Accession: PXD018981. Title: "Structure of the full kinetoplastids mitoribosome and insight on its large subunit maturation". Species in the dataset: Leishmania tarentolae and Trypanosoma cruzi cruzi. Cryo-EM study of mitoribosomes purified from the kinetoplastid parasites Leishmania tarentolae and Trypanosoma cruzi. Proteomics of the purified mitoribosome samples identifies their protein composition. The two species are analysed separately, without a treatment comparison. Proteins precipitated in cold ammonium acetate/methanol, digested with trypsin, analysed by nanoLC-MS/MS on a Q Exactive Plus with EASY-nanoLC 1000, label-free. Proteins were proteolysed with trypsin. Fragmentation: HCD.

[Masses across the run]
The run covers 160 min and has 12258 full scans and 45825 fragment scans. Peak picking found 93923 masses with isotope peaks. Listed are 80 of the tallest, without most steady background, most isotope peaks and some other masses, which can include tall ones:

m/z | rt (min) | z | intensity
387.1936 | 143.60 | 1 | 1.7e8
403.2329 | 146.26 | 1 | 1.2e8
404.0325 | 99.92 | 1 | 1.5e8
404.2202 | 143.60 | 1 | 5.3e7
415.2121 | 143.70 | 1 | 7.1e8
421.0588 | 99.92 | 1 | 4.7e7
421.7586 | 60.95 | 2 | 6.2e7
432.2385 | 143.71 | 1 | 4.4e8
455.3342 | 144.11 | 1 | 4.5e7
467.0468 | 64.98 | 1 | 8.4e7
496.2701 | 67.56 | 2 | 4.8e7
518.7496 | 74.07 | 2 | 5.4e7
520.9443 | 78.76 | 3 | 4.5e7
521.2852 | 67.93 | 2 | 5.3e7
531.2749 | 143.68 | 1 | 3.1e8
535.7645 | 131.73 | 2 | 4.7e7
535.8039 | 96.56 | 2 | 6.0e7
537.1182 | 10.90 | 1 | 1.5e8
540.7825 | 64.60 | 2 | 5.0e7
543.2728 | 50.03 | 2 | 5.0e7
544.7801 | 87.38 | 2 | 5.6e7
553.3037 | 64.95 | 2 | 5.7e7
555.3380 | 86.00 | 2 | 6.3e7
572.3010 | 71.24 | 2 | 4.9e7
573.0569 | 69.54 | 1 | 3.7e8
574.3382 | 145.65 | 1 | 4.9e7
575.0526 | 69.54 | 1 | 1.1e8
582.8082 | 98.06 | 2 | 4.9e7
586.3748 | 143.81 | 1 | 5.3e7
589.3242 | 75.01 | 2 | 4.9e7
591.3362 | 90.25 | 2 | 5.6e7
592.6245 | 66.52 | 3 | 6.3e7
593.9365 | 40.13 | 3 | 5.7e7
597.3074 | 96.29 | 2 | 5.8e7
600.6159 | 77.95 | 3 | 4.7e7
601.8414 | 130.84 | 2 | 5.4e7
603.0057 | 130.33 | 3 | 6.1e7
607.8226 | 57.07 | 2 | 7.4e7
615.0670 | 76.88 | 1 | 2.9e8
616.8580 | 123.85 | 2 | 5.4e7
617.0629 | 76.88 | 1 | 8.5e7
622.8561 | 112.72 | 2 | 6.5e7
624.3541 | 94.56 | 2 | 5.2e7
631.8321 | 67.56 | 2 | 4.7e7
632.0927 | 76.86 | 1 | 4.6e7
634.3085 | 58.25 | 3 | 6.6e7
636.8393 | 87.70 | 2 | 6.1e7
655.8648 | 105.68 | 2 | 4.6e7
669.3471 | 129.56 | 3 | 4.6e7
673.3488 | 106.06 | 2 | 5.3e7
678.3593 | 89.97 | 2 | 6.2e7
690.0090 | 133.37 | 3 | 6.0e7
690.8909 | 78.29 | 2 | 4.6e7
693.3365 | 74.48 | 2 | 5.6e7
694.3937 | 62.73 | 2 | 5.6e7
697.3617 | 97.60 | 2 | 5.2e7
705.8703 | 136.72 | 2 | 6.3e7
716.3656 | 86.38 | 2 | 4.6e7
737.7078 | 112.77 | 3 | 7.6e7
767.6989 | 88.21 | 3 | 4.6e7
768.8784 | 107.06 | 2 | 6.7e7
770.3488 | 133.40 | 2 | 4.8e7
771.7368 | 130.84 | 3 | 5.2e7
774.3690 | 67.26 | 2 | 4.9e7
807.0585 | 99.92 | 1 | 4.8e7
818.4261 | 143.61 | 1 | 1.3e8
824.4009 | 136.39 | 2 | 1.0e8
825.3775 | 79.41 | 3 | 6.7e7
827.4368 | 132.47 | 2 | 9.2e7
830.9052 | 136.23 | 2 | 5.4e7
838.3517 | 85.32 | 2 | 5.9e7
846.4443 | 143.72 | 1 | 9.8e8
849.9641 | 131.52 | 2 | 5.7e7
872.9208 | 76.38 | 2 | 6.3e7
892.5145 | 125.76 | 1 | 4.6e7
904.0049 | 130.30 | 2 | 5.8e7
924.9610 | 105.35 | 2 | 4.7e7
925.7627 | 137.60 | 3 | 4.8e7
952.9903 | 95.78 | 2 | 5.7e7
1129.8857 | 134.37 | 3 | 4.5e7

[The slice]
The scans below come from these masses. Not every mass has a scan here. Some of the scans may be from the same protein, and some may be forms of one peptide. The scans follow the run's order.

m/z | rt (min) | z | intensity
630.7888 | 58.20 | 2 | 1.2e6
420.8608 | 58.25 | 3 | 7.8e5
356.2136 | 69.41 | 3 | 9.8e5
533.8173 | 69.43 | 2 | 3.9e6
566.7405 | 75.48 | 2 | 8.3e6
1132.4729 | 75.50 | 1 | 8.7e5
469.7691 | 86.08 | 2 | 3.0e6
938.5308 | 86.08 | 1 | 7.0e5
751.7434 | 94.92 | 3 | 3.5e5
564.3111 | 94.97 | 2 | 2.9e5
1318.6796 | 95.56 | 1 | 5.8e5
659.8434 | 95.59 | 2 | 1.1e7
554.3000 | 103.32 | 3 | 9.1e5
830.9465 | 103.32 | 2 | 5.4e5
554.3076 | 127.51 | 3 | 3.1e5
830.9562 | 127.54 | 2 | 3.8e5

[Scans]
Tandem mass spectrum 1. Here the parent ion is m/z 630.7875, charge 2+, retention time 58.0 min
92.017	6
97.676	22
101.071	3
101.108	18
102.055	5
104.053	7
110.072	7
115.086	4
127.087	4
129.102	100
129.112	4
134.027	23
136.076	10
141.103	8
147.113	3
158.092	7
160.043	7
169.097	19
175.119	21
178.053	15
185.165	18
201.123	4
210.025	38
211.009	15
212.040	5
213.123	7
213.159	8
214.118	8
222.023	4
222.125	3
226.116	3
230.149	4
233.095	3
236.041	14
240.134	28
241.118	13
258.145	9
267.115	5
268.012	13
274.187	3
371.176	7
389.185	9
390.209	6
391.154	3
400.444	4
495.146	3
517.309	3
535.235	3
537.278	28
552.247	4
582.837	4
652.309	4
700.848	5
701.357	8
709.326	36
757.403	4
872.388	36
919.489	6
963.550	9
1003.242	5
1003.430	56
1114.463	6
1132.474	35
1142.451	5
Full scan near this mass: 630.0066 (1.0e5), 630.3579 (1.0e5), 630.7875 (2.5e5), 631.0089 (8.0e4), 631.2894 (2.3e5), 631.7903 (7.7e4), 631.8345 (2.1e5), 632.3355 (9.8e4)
Top hit: KEMYGDFASGR [very high]
From: Dead/DEAH box helicase-like protein (LtaPh_0908600, A0A640KF27)
Peak annotations:
ion	m/z
y1	175.119
y4	390.209
y5	537.278
y6	652.309
y7	709.326
y8	872.388
y9	1003.430
y10	1132.474
b2	258.145
b3	389.185
b4	552.247
y1-NH3	158.092
y10-H2O	1114.463
b2-H2O	240.134
b2-NH3	241.118
b3-H2O	371.176
a1	101.108
a2	230.149
imm(E)	102.055
imm(M)	104.053
imm(R)	129.112
imm(Y)	136.076

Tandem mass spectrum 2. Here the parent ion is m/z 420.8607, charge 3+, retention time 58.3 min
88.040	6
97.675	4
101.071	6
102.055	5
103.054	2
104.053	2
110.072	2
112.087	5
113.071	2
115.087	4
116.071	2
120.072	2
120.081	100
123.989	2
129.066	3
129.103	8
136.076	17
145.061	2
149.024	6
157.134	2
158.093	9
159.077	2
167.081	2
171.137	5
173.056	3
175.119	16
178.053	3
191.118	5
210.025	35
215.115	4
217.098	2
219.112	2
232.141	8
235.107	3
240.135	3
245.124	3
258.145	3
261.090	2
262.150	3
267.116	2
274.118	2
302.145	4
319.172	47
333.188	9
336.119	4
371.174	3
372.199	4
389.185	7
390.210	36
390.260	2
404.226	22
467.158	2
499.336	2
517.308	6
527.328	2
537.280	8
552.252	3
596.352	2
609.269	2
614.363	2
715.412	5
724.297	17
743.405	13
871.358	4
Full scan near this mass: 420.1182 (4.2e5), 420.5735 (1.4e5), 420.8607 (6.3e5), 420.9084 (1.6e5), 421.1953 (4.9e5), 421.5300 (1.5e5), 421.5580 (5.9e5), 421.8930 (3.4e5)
The same neutral mass as scan 1, at another charge and at about the same time. Shared peaks include scan 1's b2, b3, b4, y1, y4 and y5.
Top hit: KEMYGDFASGR [very high]
From: Dead/DEAH box helicase-like protein (LtaPh_0908600, A0A640KF27)
Peak annotations:
ion	m/z
y1	175.119
y2	232.141
y3	319.172
y4	390.210
y5	537.280
b2	258.145
b3	389.185
b4	552.252
b5	609.269
b6	724.297
b7	871.358
y1-NH3	158.093
y2-NH3	215.115
y3-NH3	302.145
y4-H2O	372.199
b2-H2O	240.135
b3-H2O	371.174
internal SG	145.061
internal AS	159.077
internal GD	173.056
internal FA-CO	191.118
internal FA	219.112
internal EM	261.090
internal YGD	336.119
internal MYGD	467.158
imm(D)	88.040
imm(E)	102.055
imm(M)	104.053
imm(R-NH3)	112.087
imm(F)	120.081
imm(Y)	136.076

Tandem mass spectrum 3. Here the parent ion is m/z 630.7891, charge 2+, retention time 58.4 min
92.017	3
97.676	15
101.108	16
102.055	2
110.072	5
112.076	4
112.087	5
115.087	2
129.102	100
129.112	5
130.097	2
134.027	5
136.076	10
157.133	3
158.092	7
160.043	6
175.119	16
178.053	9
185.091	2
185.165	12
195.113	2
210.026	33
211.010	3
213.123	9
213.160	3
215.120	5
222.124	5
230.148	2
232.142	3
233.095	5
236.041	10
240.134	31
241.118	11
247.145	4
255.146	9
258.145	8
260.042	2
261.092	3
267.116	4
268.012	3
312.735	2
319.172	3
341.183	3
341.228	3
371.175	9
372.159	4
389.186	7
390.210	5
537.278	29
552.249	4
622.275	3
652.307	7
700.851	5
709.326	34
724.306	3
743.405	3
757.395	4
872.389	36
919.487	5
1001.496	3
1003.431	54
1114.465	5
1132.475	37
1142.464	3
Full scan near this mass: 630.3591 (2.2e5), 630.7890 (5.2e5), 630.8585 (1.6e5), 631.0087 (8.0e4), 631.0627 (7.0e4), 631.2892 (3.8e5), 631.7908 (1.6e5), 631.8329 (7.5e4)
The same precursor as scan 1 and at about the same time. The peaks in common include scan 1's y1, y4, y5, y6, y7, y8, y9 and y10.
Top hit: KEMYGDFASGR [very high]
From: Dead/DEAH box helicase-like protein (LtaPh_0908600, A0A640KF27)
Peak annotations:
ion	m/z
y1	175.119
y2	232.142
y3	319.172
y4	390.210
y5	537.278
y6	652.307
y7	709.326
y8	872.389
y9	1003.431
y10	1132.475
b2	258.145
b3	389.186
b4	552.249
y1-NH3	158.092
y10-H2O	1114.465
b2-H2O	240.134
b2-NH3	241.118
b3-H2O	371.175
b3-NH3	372.159
a1	101.108
a2	230.148
precursor-NH3++	622.275
internal EM-CO	233.095
internal EM	261.092
imm(E)	102.055
imm(R-NH3)	112.087
imm(R)	129.112
imm(Y)	136.076

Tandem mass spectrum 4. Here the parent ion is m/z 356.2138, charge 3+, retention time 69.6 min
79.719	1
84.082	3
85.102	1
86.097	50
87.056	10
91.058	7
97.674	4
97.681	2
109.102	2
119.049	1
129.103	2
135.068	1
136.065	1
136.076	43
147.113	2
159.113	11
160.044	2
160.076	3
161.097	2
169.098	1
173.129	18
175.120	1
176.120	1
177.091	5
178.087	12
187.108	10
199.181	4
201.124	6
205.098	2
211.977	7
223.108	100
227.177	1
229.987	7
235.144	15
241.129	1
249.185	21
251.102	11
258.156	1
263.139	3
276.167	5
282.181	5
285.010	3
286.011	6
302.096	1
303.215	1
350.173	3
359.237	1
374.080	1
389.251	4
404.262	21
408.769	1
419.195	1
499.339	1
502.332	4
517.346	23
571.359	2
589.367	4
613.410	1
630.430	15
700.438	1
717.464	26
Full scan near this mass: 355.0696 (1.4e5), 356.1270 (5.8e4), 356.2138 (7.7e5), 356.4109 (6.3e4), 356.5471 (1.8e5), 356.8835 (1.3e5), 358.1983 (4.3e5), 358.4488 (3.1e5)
Top hit: SYVSLITRK [very high]
From: Dead/DEAH box helicase-like protein (LtaPh_0908600, A0A640KF27)
Peak annotations:
ion	m/z
y1	147.113
y2	303.215
y3	404.262
y4	517.346
y5	630.430
y6	717.464
y6++	359.237
y7++	408.769
b2	251.102
b3	350.173
y1-H2O	129.103
y4-H2O	499.339
y5-NH3	613.410
y6-NH3	700.438
b4-H2O	419.195
a2	223.108
internal VS-CO	159.113
internal VS-H2O	169.098
internal SL-CO	173.129
internal VS	187.108
internal LI-CO	199.181
internal SL	201.124
internal LI	227.177
internal YV-CO	235.144
internal TR	258.156
internal YV	263.139
imm(K-NH3)	84.082
imm(L/I)	86.097
imm(Y)	136.076

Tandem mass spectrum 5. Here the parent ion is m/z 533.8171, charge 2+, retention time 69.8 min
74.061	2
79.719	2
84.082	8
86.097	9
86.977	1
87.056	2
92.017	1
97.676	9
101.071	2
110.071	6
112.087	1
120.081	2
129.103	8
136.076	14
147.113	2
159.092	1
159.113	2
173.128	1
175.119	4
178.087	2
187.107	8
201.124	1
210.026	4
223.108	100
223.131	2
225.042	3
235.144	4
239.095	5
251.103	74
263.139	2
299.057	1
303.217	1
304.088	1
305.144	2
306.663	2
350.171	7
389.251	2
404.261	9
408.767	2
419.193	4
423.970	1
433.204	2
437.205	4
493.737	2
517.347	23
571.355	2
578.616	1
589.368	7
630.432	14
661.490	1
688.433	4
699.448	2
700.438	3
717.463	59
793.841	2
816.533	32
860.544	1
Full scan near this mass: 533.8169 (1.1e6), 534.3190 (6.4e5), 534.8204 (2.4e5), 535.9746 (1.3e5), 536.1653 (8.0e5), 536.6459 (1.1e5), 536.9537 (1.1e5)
Same neutral mass as scan 4, in a different charge state and at about the same time. The peaks in common include that scan's b3, y1, y2, y3, y4, y5, y6 and y7++.
Top hit: SYVSLITRK [very high]
From: Dead/DEAH box helicase-like protein (LtaPh_0908600, A0A640KF27)
Peak annotations:
ion	m/z
y1	147.113
y2	303.217
y3	404.261
y4	517.347
y5	630.432
y6	717.463
y7	816.533
y7++	408.767
b2	251.103
b3	350.171
b4	437.205
y1-H2O	129.103
y6-H2O	699.448
y6-NH3	700.438
b4-H2O	419.193
a2	223.108
internal VS-CO	159.113
internal SL-CO	173.128
internal VS	187.107
internal SL	201.124
internal YV-CO	235.144
internal YV	263.139
imm(T)	74.061
imm(K-NH3)	84.082
imm(L/I)	86.097
imm(R-NH3)	112.087
imm(Y)	136.076

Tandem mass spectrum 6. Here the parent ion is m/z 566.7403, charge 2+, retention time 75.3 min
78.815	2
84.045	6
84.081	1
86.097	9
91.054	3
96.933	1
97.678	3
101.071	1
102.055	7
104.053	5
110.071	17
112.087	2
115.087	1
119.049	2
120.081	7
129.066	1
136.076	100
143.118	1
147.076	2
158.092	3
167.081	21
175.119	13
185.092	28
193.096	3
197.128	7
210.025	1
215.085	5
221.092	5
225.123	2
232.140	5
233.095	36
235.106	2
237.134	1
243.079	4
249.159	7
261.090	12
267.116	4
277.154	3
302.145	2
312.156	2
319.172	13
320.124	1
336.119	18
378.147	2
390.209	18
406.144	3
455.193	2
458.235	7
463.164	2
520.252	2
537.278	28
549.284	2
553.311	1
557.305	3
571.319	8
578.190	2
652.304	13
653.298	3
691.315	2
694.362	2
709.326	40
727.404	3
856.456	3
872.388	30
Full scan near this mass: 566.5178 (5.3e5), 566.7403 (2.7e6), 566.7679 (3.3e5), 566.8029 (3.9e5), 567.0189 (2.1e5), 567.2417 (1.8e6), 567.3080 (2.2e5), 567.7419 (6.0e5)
Compared with scan 2, this peptide measures about 128.09 Da lighter. The peaks in common include that scan's y1, y2, y3, y4 and y5. Shifted by that mass: scan 2's b3 to 261.090 (b2 here).
Top hit: EMYGDFASGR [very high]
From: Dead/DEAH box helicase-like protein (LtaPh_0908600, A0A640KF27)
Peak annotations:
ion	m/z
y1	175.119
y2	232.140
y3	319.172
y4	390.209
y5	537.278
y6	652.304
y7	709.326
y8	872.388
b2	261.090
y1-NH3	158.092
y3-NH3	302.145
y5-NH3	520.252
y7-H2O	691.315
b2-H2O	243.079
b3-H2O	406.144
b4-H2O	463.164
b5-H2O	578.190
a1	102.055
a2	233.095
internal YG-CO	193.096
internal YG	221.092
internal GDF	320.124
internal YGD	336.119
imm(E-H2O)	84.045
imm(M)	104.053
imm(R-NH3)	112.087
imm(F)	120.081
imm(Y)	136.076

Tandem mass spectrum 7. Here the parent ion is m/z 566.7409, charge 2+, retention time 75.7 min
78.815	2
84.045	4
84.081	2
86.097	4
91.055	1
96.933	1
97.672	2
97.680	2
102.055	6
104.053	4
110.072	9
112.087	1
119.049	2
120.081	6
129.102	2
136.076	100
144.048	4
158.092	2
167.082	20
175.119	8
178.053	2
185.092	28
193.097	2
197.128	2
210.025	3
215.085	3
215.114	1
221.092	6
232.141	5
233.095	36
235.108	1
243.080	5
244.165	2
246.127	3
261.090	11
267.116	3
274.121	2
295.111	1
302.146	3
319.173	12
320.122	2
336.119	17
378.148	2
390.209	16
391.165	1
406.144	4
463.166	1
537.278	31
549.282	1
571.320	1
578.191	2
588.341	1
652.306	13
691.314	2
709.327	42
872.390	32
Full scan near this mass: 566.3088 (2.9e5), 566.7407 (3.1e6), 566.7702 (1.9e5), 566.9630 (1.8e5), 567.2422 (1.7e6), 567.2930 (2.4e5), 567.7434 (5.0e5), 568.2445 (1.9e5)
The same precursor as scan 6 and at about the same time. Shared peaks include scan 6's y1, y2, y3, y4, y5, y6, y7 and y8.
Top hit: EMYGDFASGR [very high]
From: Dead/DEAH box helicase-like protein (LtaPh_0908600, A0A640KF27)
Peak annotations:
ion	m/z
y1	175.119
y2	232.141
y3	319.173
y4	390.209
y5	537.278
y6	652.306
y7	709.327
y8	872.390
b2	261.090
y1-NH3	158.092
y2-NH3	215.114
y3-NH3	302.146
y7-H2O	691.314
b2-H2O	243.080
b3-H2O	406.144
b4-H2O	463.166
b5-H2O	578.191
a1	102.055
a2	233.095
internal YG-CO	193.097
internal YG	221.092
internal MY-CO	267.116
internal MY	295.111
internal GDF	320.122
internal YGD	336.119
imm(E-H2O)	84.045
imm(M)	104.053
imm(R-NH3)	112.087
imm(F)	120.081
imm(Y)	136.076

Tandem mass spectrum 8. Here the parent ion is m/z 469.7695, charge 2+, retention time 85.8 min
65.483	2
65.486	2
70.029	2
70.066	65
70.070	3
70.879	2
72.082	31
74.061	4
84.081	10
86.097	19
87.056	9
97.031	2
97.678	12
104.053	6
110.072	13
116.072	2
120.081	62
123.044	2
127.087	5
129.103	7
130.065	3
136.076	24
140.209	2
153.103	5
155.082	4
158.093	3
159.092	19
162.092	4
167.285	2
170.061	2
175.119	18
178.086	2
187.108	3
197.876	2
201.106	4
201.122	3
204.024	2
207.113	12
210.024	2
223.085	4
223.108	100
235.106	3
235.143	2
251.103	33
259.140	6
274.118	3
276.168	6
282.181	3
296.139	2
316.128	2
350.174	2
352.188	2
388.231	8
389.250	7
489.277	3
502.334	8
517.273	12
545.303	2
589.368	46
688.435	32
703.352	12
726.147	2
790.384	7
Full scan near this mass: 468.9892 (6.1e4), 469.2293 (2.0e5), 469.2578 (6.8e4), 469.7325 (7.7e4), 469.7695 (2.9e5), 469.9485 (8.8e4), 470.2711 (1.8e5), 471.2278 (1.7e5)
Relative to scan 4, this peptide measures about 128.10 Da lighter. Shared peaks include scan 4's b2 and b3. Moved by the same mass: scan 4's y2 to 175.119 (y1 here), y3 to 276.168 (y2 here), y4 to 389.250 (y3 here), y5 to 502.334 (y4 here), y6 to 589.368 (y5 here).
Top hit: SYVSLITR [very high]
From: Dead/DEAH box helicase-like protein (LtaPh_0908600, A0A640KF27)
Peak annotations:
ion	m/z
y1	175.119
y2	276.168
y3	389.250
y4	502.334
y5	589.368
y6	688.435
b2	251.103
b3	350.174
y1-NH3	158.093
y2-NH3	259.140
a2	223.108
internal VS	187.108
internal SL	201.122
imm(V)	72.082
imm(T)	74.061
imm(L/I)	86.097
imm(Y)	136.076

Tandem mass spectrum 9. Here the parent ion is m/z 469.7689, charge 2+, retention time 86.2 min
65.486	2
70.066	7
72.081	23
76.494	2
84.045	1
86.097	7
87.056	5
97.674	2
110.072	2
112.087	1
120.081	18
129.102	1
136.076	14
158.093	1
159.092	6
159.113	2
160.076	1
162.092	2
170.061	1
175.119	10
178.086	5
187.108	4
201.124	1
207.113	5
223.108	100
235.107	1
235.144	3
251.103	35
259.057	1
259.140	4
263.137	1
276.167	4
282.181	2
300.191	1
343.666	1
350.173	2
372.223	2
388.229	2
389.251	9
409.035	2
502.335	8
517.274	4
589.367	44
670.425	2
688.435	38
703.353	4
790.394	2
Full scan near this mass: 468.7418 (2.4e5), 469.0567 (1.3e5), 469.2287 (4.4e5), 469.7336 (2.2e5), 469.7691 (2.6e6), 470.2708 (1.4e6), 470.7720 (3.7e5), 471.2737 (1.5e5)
Same precursor as scan 8 and at about the same time. Recurring here: that scan's b2, b3, y1, y2, y3, y4, y5 and y6.
Top hit: SYVSLITR [very high]
From: Dead/DEAH box helicase-like protein (LtaPh_0908600, A0A640KF27)
Peak annotations:
ion	m/z
y1	175.119
y2	276.167
y3	389.251
y4	502.335
y5	589.367
y6	688.435
b2	251.103
b3	350.173
y1-NH3	158.093
y2-NH3	259.140
y3-NH3	372.223
y6-H2O	670.425
a2	223.108
internal VS-CO	159.113
internal VS	187.108
internal SL	201.124
internal YV-CO	235.144
internal YV	263.137
internal VSL-H2O	282.181
internal VSL	300.191
imm(V)	72.081
imm(L/I)	86.097
imm(R-NH3)	112.087
imm(Y)	136.076

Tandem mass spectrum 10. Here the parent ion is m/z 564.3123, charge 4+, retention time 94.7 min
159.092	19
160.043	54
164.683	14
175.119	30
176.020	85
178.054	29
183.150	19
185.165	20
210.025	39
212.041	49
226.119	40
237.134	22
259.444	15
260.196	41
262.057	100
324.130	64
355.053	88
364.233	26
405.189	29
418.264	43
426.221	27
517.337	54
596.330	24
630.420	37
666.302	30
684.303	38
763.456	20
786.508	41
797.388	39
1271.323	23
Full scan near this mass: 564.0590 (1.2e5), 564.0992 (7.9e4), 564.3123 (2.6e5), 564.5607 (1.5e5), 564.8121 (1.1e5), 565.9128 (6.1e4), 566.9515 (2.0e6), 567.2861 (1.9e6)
Top hit: EGHVFNLYNKHQGVIVSAIK picked at isotope +1 [high]
From: Dead/DEAH box helicase-like protein (LtaPh_0908600, A0A640KF27)
Peak annotations:
ion	m/z
y2	260.196
y4	418.264
y5	517.337
y6	630.420
y8	786.508
b3	324.130
b6	684.303
b7	797.388
b4-H2O	405.189
b6-H2O	666.302

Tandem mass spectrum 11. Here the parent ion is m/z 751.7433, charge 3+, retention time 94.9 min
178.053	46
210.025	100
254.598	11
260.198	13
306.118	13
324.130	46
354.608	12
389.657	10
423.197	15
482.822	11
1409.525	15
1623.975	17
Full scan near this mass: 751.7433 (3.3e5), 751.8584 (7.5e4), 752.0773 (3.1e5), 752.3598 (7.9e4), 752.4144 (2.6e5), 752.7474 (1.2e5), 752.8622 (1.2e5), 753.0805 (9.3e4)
Top hit: EGHVFNLYNKHQGVIVSAIK [low]
From: Dead/DEAH box helicase-like protein (LtaPh_0908600, A0A640KF27), if the peptide is right
Peak annotations:
ion	m/z
y2	260.198
b3	324.130
b4	423.197
b3-H2O	306.118

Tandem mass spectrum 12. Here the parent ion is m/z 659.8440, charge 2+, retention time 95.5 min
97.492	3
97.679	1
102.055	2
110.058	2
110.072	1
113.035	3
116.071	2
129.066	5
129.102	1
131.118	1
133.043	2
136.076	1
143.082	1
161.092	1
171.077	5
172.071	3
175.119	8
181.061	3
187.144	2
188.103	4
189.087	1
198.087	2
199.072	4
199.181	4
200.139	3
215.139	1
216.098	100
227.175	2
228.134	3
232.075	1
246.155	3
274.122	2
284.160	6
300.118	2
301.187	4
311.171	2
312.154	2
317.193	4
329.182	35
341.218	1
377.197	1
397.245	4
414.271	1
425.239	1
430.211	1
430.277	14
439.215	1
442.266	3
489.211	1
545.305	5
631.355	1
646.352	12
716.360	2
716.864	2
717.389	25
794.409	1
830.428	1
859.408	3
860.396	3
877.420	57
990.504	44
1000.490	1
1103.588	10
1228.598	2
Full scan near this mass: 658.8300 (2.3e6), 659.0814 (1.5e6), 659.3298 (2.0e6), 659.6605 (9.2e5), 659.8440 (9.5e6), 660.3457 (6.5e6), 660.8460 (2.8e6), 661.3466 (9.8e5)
Top hit: TNILC[Carbamidomethyl]ATDLAAR [very high]
From: Dead/DEAH box helicase-like protein (LtaPh_0908600, A0A640KF27)
Peak annotations:
ion	m/z
y1	175.119
y2	246.155
y3	317.193
y4	430.277
y5	545.305
y6	646.352
y7	717.389
y8	877.420
y8++	439.215
y9	990.504
y10	1103.588
b2	216.098
b3	329.182
b4	442.266
y8-H2O	859.408
y8-NH3	860.396
y8-H2O++	430.211
b2-H2O	198.087
b2-NH3	199.072
b3-H2O	311.171
b3-NH3	312.154
b4-NH3	425.239
a2	188.103
a3	301.187
a4	414.271
internal AA	143.082
internal IL-CO	199.181
internal NI-CO	200.139
internal IL	227.175
internal NI	228.134
internal C[Carbamidomethyl]A	232.075
internal LC[Carbamidomethyl]	274.122
internal NIL	341.218
imm(C(cam))	133.043

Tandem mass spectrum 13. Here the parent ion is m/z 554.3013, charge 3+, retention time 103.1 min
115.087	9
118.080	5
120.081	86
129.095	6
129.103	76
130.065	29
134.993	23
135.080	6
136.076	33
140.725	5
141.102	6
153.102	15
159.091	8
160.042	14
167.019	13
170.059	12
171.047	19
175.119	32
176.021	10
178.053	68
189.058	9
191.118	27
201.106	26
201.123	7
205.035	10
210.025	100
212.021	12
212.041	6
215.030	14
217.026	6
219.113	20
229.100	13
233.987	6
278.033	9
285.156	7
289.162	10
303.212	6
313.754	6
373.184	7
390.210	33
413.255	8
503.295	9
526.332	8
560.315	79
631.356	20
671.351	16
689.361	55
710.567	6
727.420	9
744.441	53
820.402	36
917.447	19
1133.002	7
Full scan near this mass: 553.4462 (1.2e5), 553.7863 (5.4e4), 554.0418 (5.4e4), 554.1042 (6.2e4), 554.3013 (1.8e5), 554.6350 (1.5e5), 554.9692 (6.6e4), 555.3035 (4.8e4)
Top hit: AFLKGNLPMEGLTNR [very high]
From: Dead/DEAH box helicase-like protein (LtaPh_0908600, A0A640KF27)
Peak annotations:
ion	m/z
y1	175.119
y2	289.162
y3	390.210
y4	503.295
y5	560.315
y6	689.361
y7	820.402
y8	917.447
b2	219.113
b6	631.356
b7	744.441
y3-NH3	373.184
y6-H2O	671.351
b7-NH3	727.420
a2	191.118
internal PM-CO	201.106
internal PM	229.100
internal GNL	285.156
imm(F)	120.081

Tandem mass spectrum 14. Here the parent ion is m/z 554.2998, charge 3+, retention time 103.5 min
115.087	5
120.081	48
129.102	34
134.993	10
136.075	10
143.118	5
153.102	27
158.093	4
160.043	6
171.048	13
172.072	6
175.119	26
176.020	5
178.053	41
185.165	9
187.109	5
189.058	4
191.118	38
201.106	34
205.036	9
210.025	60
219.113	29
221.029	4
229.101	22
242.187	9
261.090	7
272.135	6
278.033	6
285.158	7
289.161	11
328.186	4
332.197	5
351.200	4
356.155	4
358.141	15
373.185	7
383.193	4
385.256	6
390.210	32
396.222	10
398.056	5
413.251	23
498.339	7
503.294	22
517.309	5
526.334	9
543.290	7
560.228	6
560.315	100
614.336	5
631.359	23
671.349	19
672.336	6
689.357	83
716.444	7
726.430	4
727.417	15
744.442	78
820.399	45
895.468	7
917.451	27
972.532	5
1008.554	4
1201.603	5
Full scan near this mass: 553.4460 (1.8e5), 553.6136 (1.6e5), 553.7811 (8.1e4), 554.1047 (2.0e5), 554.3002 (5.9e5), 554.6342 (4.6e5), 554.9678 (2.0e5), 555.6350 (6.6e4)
Same precursor as scan 13 and at about the same time. Shared peaks include scan 13's y1, y2, y3, y4, y5, y6, y7 and y8.
Top hit: AFLKGNLPMEGLTNR [very high]
From: Dead/DEAH box helicase-like protein (LtaPh_0908600, A0A640KF27)
Peak annotations:
ion	m/z
y1	175.119
y2	289.161
y3	390.210
y4	503.294
y5	560.315
y6	689.357
y7	820.399
y8	917.451
y11	1201.603
b2	219.113
b3	332.197
b5	517.309
b6	631.359
b7	744.442
b9	972.532
y1-NH3	158.093
y2-NH3	272.135
y3-NH3	373.185
y5-NH3	543.290
y6-H2O	671.349
y6-NH3	672.336
b6-NH3	614.336
b7-H2O	726.430
b7-NH3	727.417
a2	191.118
a7	716.444
internal GN	172.072
internal PM-CO	201.106
internal PM	229.101
internal LK	242.187
internal ME	261.090
internal GNL	285.158
internal PME	358.141
internal LKGN	413.251
imm(F)	120.081

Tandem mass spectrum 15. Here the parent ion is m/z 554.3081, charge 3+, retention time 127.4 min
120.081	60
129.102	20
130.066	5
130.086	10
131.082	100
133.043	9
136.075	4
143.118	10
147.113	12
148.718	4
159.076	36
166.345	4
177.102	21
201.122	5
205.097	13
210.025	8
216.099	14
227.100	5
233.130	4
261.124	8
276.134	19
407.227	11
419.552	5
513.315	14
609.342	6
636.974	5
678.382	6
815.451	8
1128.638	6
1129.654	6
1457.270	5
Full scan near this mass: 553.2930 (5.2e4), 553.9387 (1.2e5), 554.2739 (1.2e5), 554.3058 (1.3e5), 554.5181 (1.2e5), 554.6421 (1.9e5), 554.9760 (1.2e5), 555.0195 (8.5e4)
Top hit: SAGFAVSLLHASLPYK [high]
From: Dead/DEAH box helicase-like protein (LtaPh_0908600, A0A640KF27)
Peak annotations:
ion	m/z
y1	147.113
y3	407.227
y6	678.382
y7	815.451
y10	1128.638
b2	159.076
b3	216.099
y1-H2O	129.102
y1-NH3	130.086
a2	131.082
internal GF-CO	177.102
internal SL	201.122
internal GF	205.097
internal PY-CO	233.130
internal PY	261.124
internal AGF	276.134
imm(F)	120.081
imm(Y)	136.075

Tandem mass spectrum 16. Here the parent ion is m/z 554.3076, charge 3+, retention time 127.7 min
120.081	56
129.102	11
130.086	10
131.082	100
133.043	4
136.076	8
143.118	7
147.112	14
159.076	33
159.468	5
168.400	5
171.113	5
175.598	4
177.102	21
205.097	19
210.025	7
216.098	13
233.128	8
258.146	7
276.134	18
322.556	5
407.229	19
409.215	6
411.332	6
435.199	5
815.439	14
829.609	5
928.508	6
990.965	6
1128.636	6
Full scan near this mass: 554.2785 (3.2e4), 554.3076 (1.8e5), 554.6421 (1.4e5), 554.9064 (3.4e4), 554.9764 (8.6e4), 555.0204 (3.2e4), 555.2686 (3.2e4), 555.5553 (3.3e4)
Same precursor as scan 15 and at about the same time. Shared peaks include scan 15's b2, b3, y1, y3, y7 and y10.
Top hit: SAGFAVSLLHASLPYK [high]
From: Dead/DEAH box helicase-like protein (LtaPh_0908600, A0A640KF27)
Peak annotations:
ion	m/z
y1	147.112
y3	407.229
y7	815.439
y10	1128.636
b2	159.076
b3	216.098
y1-H2O	129.102
y1-NH3	130.086
a2	131.082
internal AV-CO	143.118
internal AV	171.113
internal GF-CO	177.102
internal GF	205.097
internal AVS	258.146
internal AGF	276.134
internal LHAS	409.215
imm(F)	120.081
imm(Y)	136.076

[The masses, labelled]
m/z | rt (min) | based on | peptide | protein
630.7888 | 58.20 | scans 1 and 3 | KEMYGDFASGR | Dead/DEAH box helicase-like protein (A0A640KF27)
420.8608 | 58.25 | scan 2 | KEMYGDFASGR | Dead/DEAH box helicase-like protein (A0A640KF27)
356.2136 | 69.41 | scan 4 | SYVSLITRK | Dead/DEAH box helicase-like protein (A0A640KF27)
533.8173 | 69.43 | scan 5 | SYVSLITRK | Dead/DEAH box helicase-like protein (A0A640KF27)
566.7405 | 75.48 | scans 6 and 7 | EMYGDFASGR | Dead/DEAH box helicase-like protein (A0A640KF27)
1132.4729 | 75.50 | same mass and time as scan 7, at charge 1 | EMYGDFASGR | Dead/DEAH box helicase-like protein (A0A640KF27)
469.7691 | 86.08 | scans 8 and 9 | SYVSLITR | Dead/DEAH box helicase-like protein (A0A640KF27)
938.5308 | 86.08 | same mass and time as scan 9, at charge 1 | SYVSLITR | Dead/DEAH box helicase-like protein (A0A640KF27)
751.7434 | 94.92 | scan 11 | EGHVFNLYNKHQGVIVSAIK (uncertain) | Dead/DEAH box helicase-like protein (A0A640KF27), if the peptide is right
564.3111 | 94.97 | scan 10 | EGHVFNLYNKHQGVIVSAIK picked at isotope +1 | Dead/DEAH box helicase-like protein (A0A640KF27)
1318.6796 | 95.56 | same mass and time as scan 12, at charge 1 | TNILC[Carbamidomethyl]ATDLAAR | Dead/DEAH box helicase-like protein (A0A640KF27)
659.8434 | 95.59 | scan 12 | TNILC[Carbamidomethyl]ATDLAAR | Dead/DEAH box helicase-like protein (A0A640KF27)
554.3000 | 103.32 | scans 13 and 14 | AFLKGNLPMEGLTNR | Dead/DEAH box helicase-like protein (A0A640KF27)
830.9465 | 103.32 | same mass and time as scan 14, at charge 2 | AFLKGNLPMEGLTNR | Dead/DEAH box helicase-like protein (A0A640KF27)
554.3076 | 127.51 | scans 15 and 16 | SAGFAVSLLHASLPYK | Dead/DEAH box helicase-like protein (A0A640KF27)
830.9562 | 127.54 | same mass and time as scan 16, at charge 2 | SAGFAVSLLHASLPYK | Dead/DEAH box helicase-like protein (A0A640KF27)

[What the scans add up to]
- Scans 1, 2, 3, 4, 5, 6, 7, 8, 9, 10, 12, 13, 14, 15 and 16: 8 peptides of Dead/DEAH box helicase-like protein (LtaPh_0908600, A0A640KF27). These scans cover residues 521-536, 539-561, 595-629 and 652-660 of its 769 residues. Scan 11 may belong here too.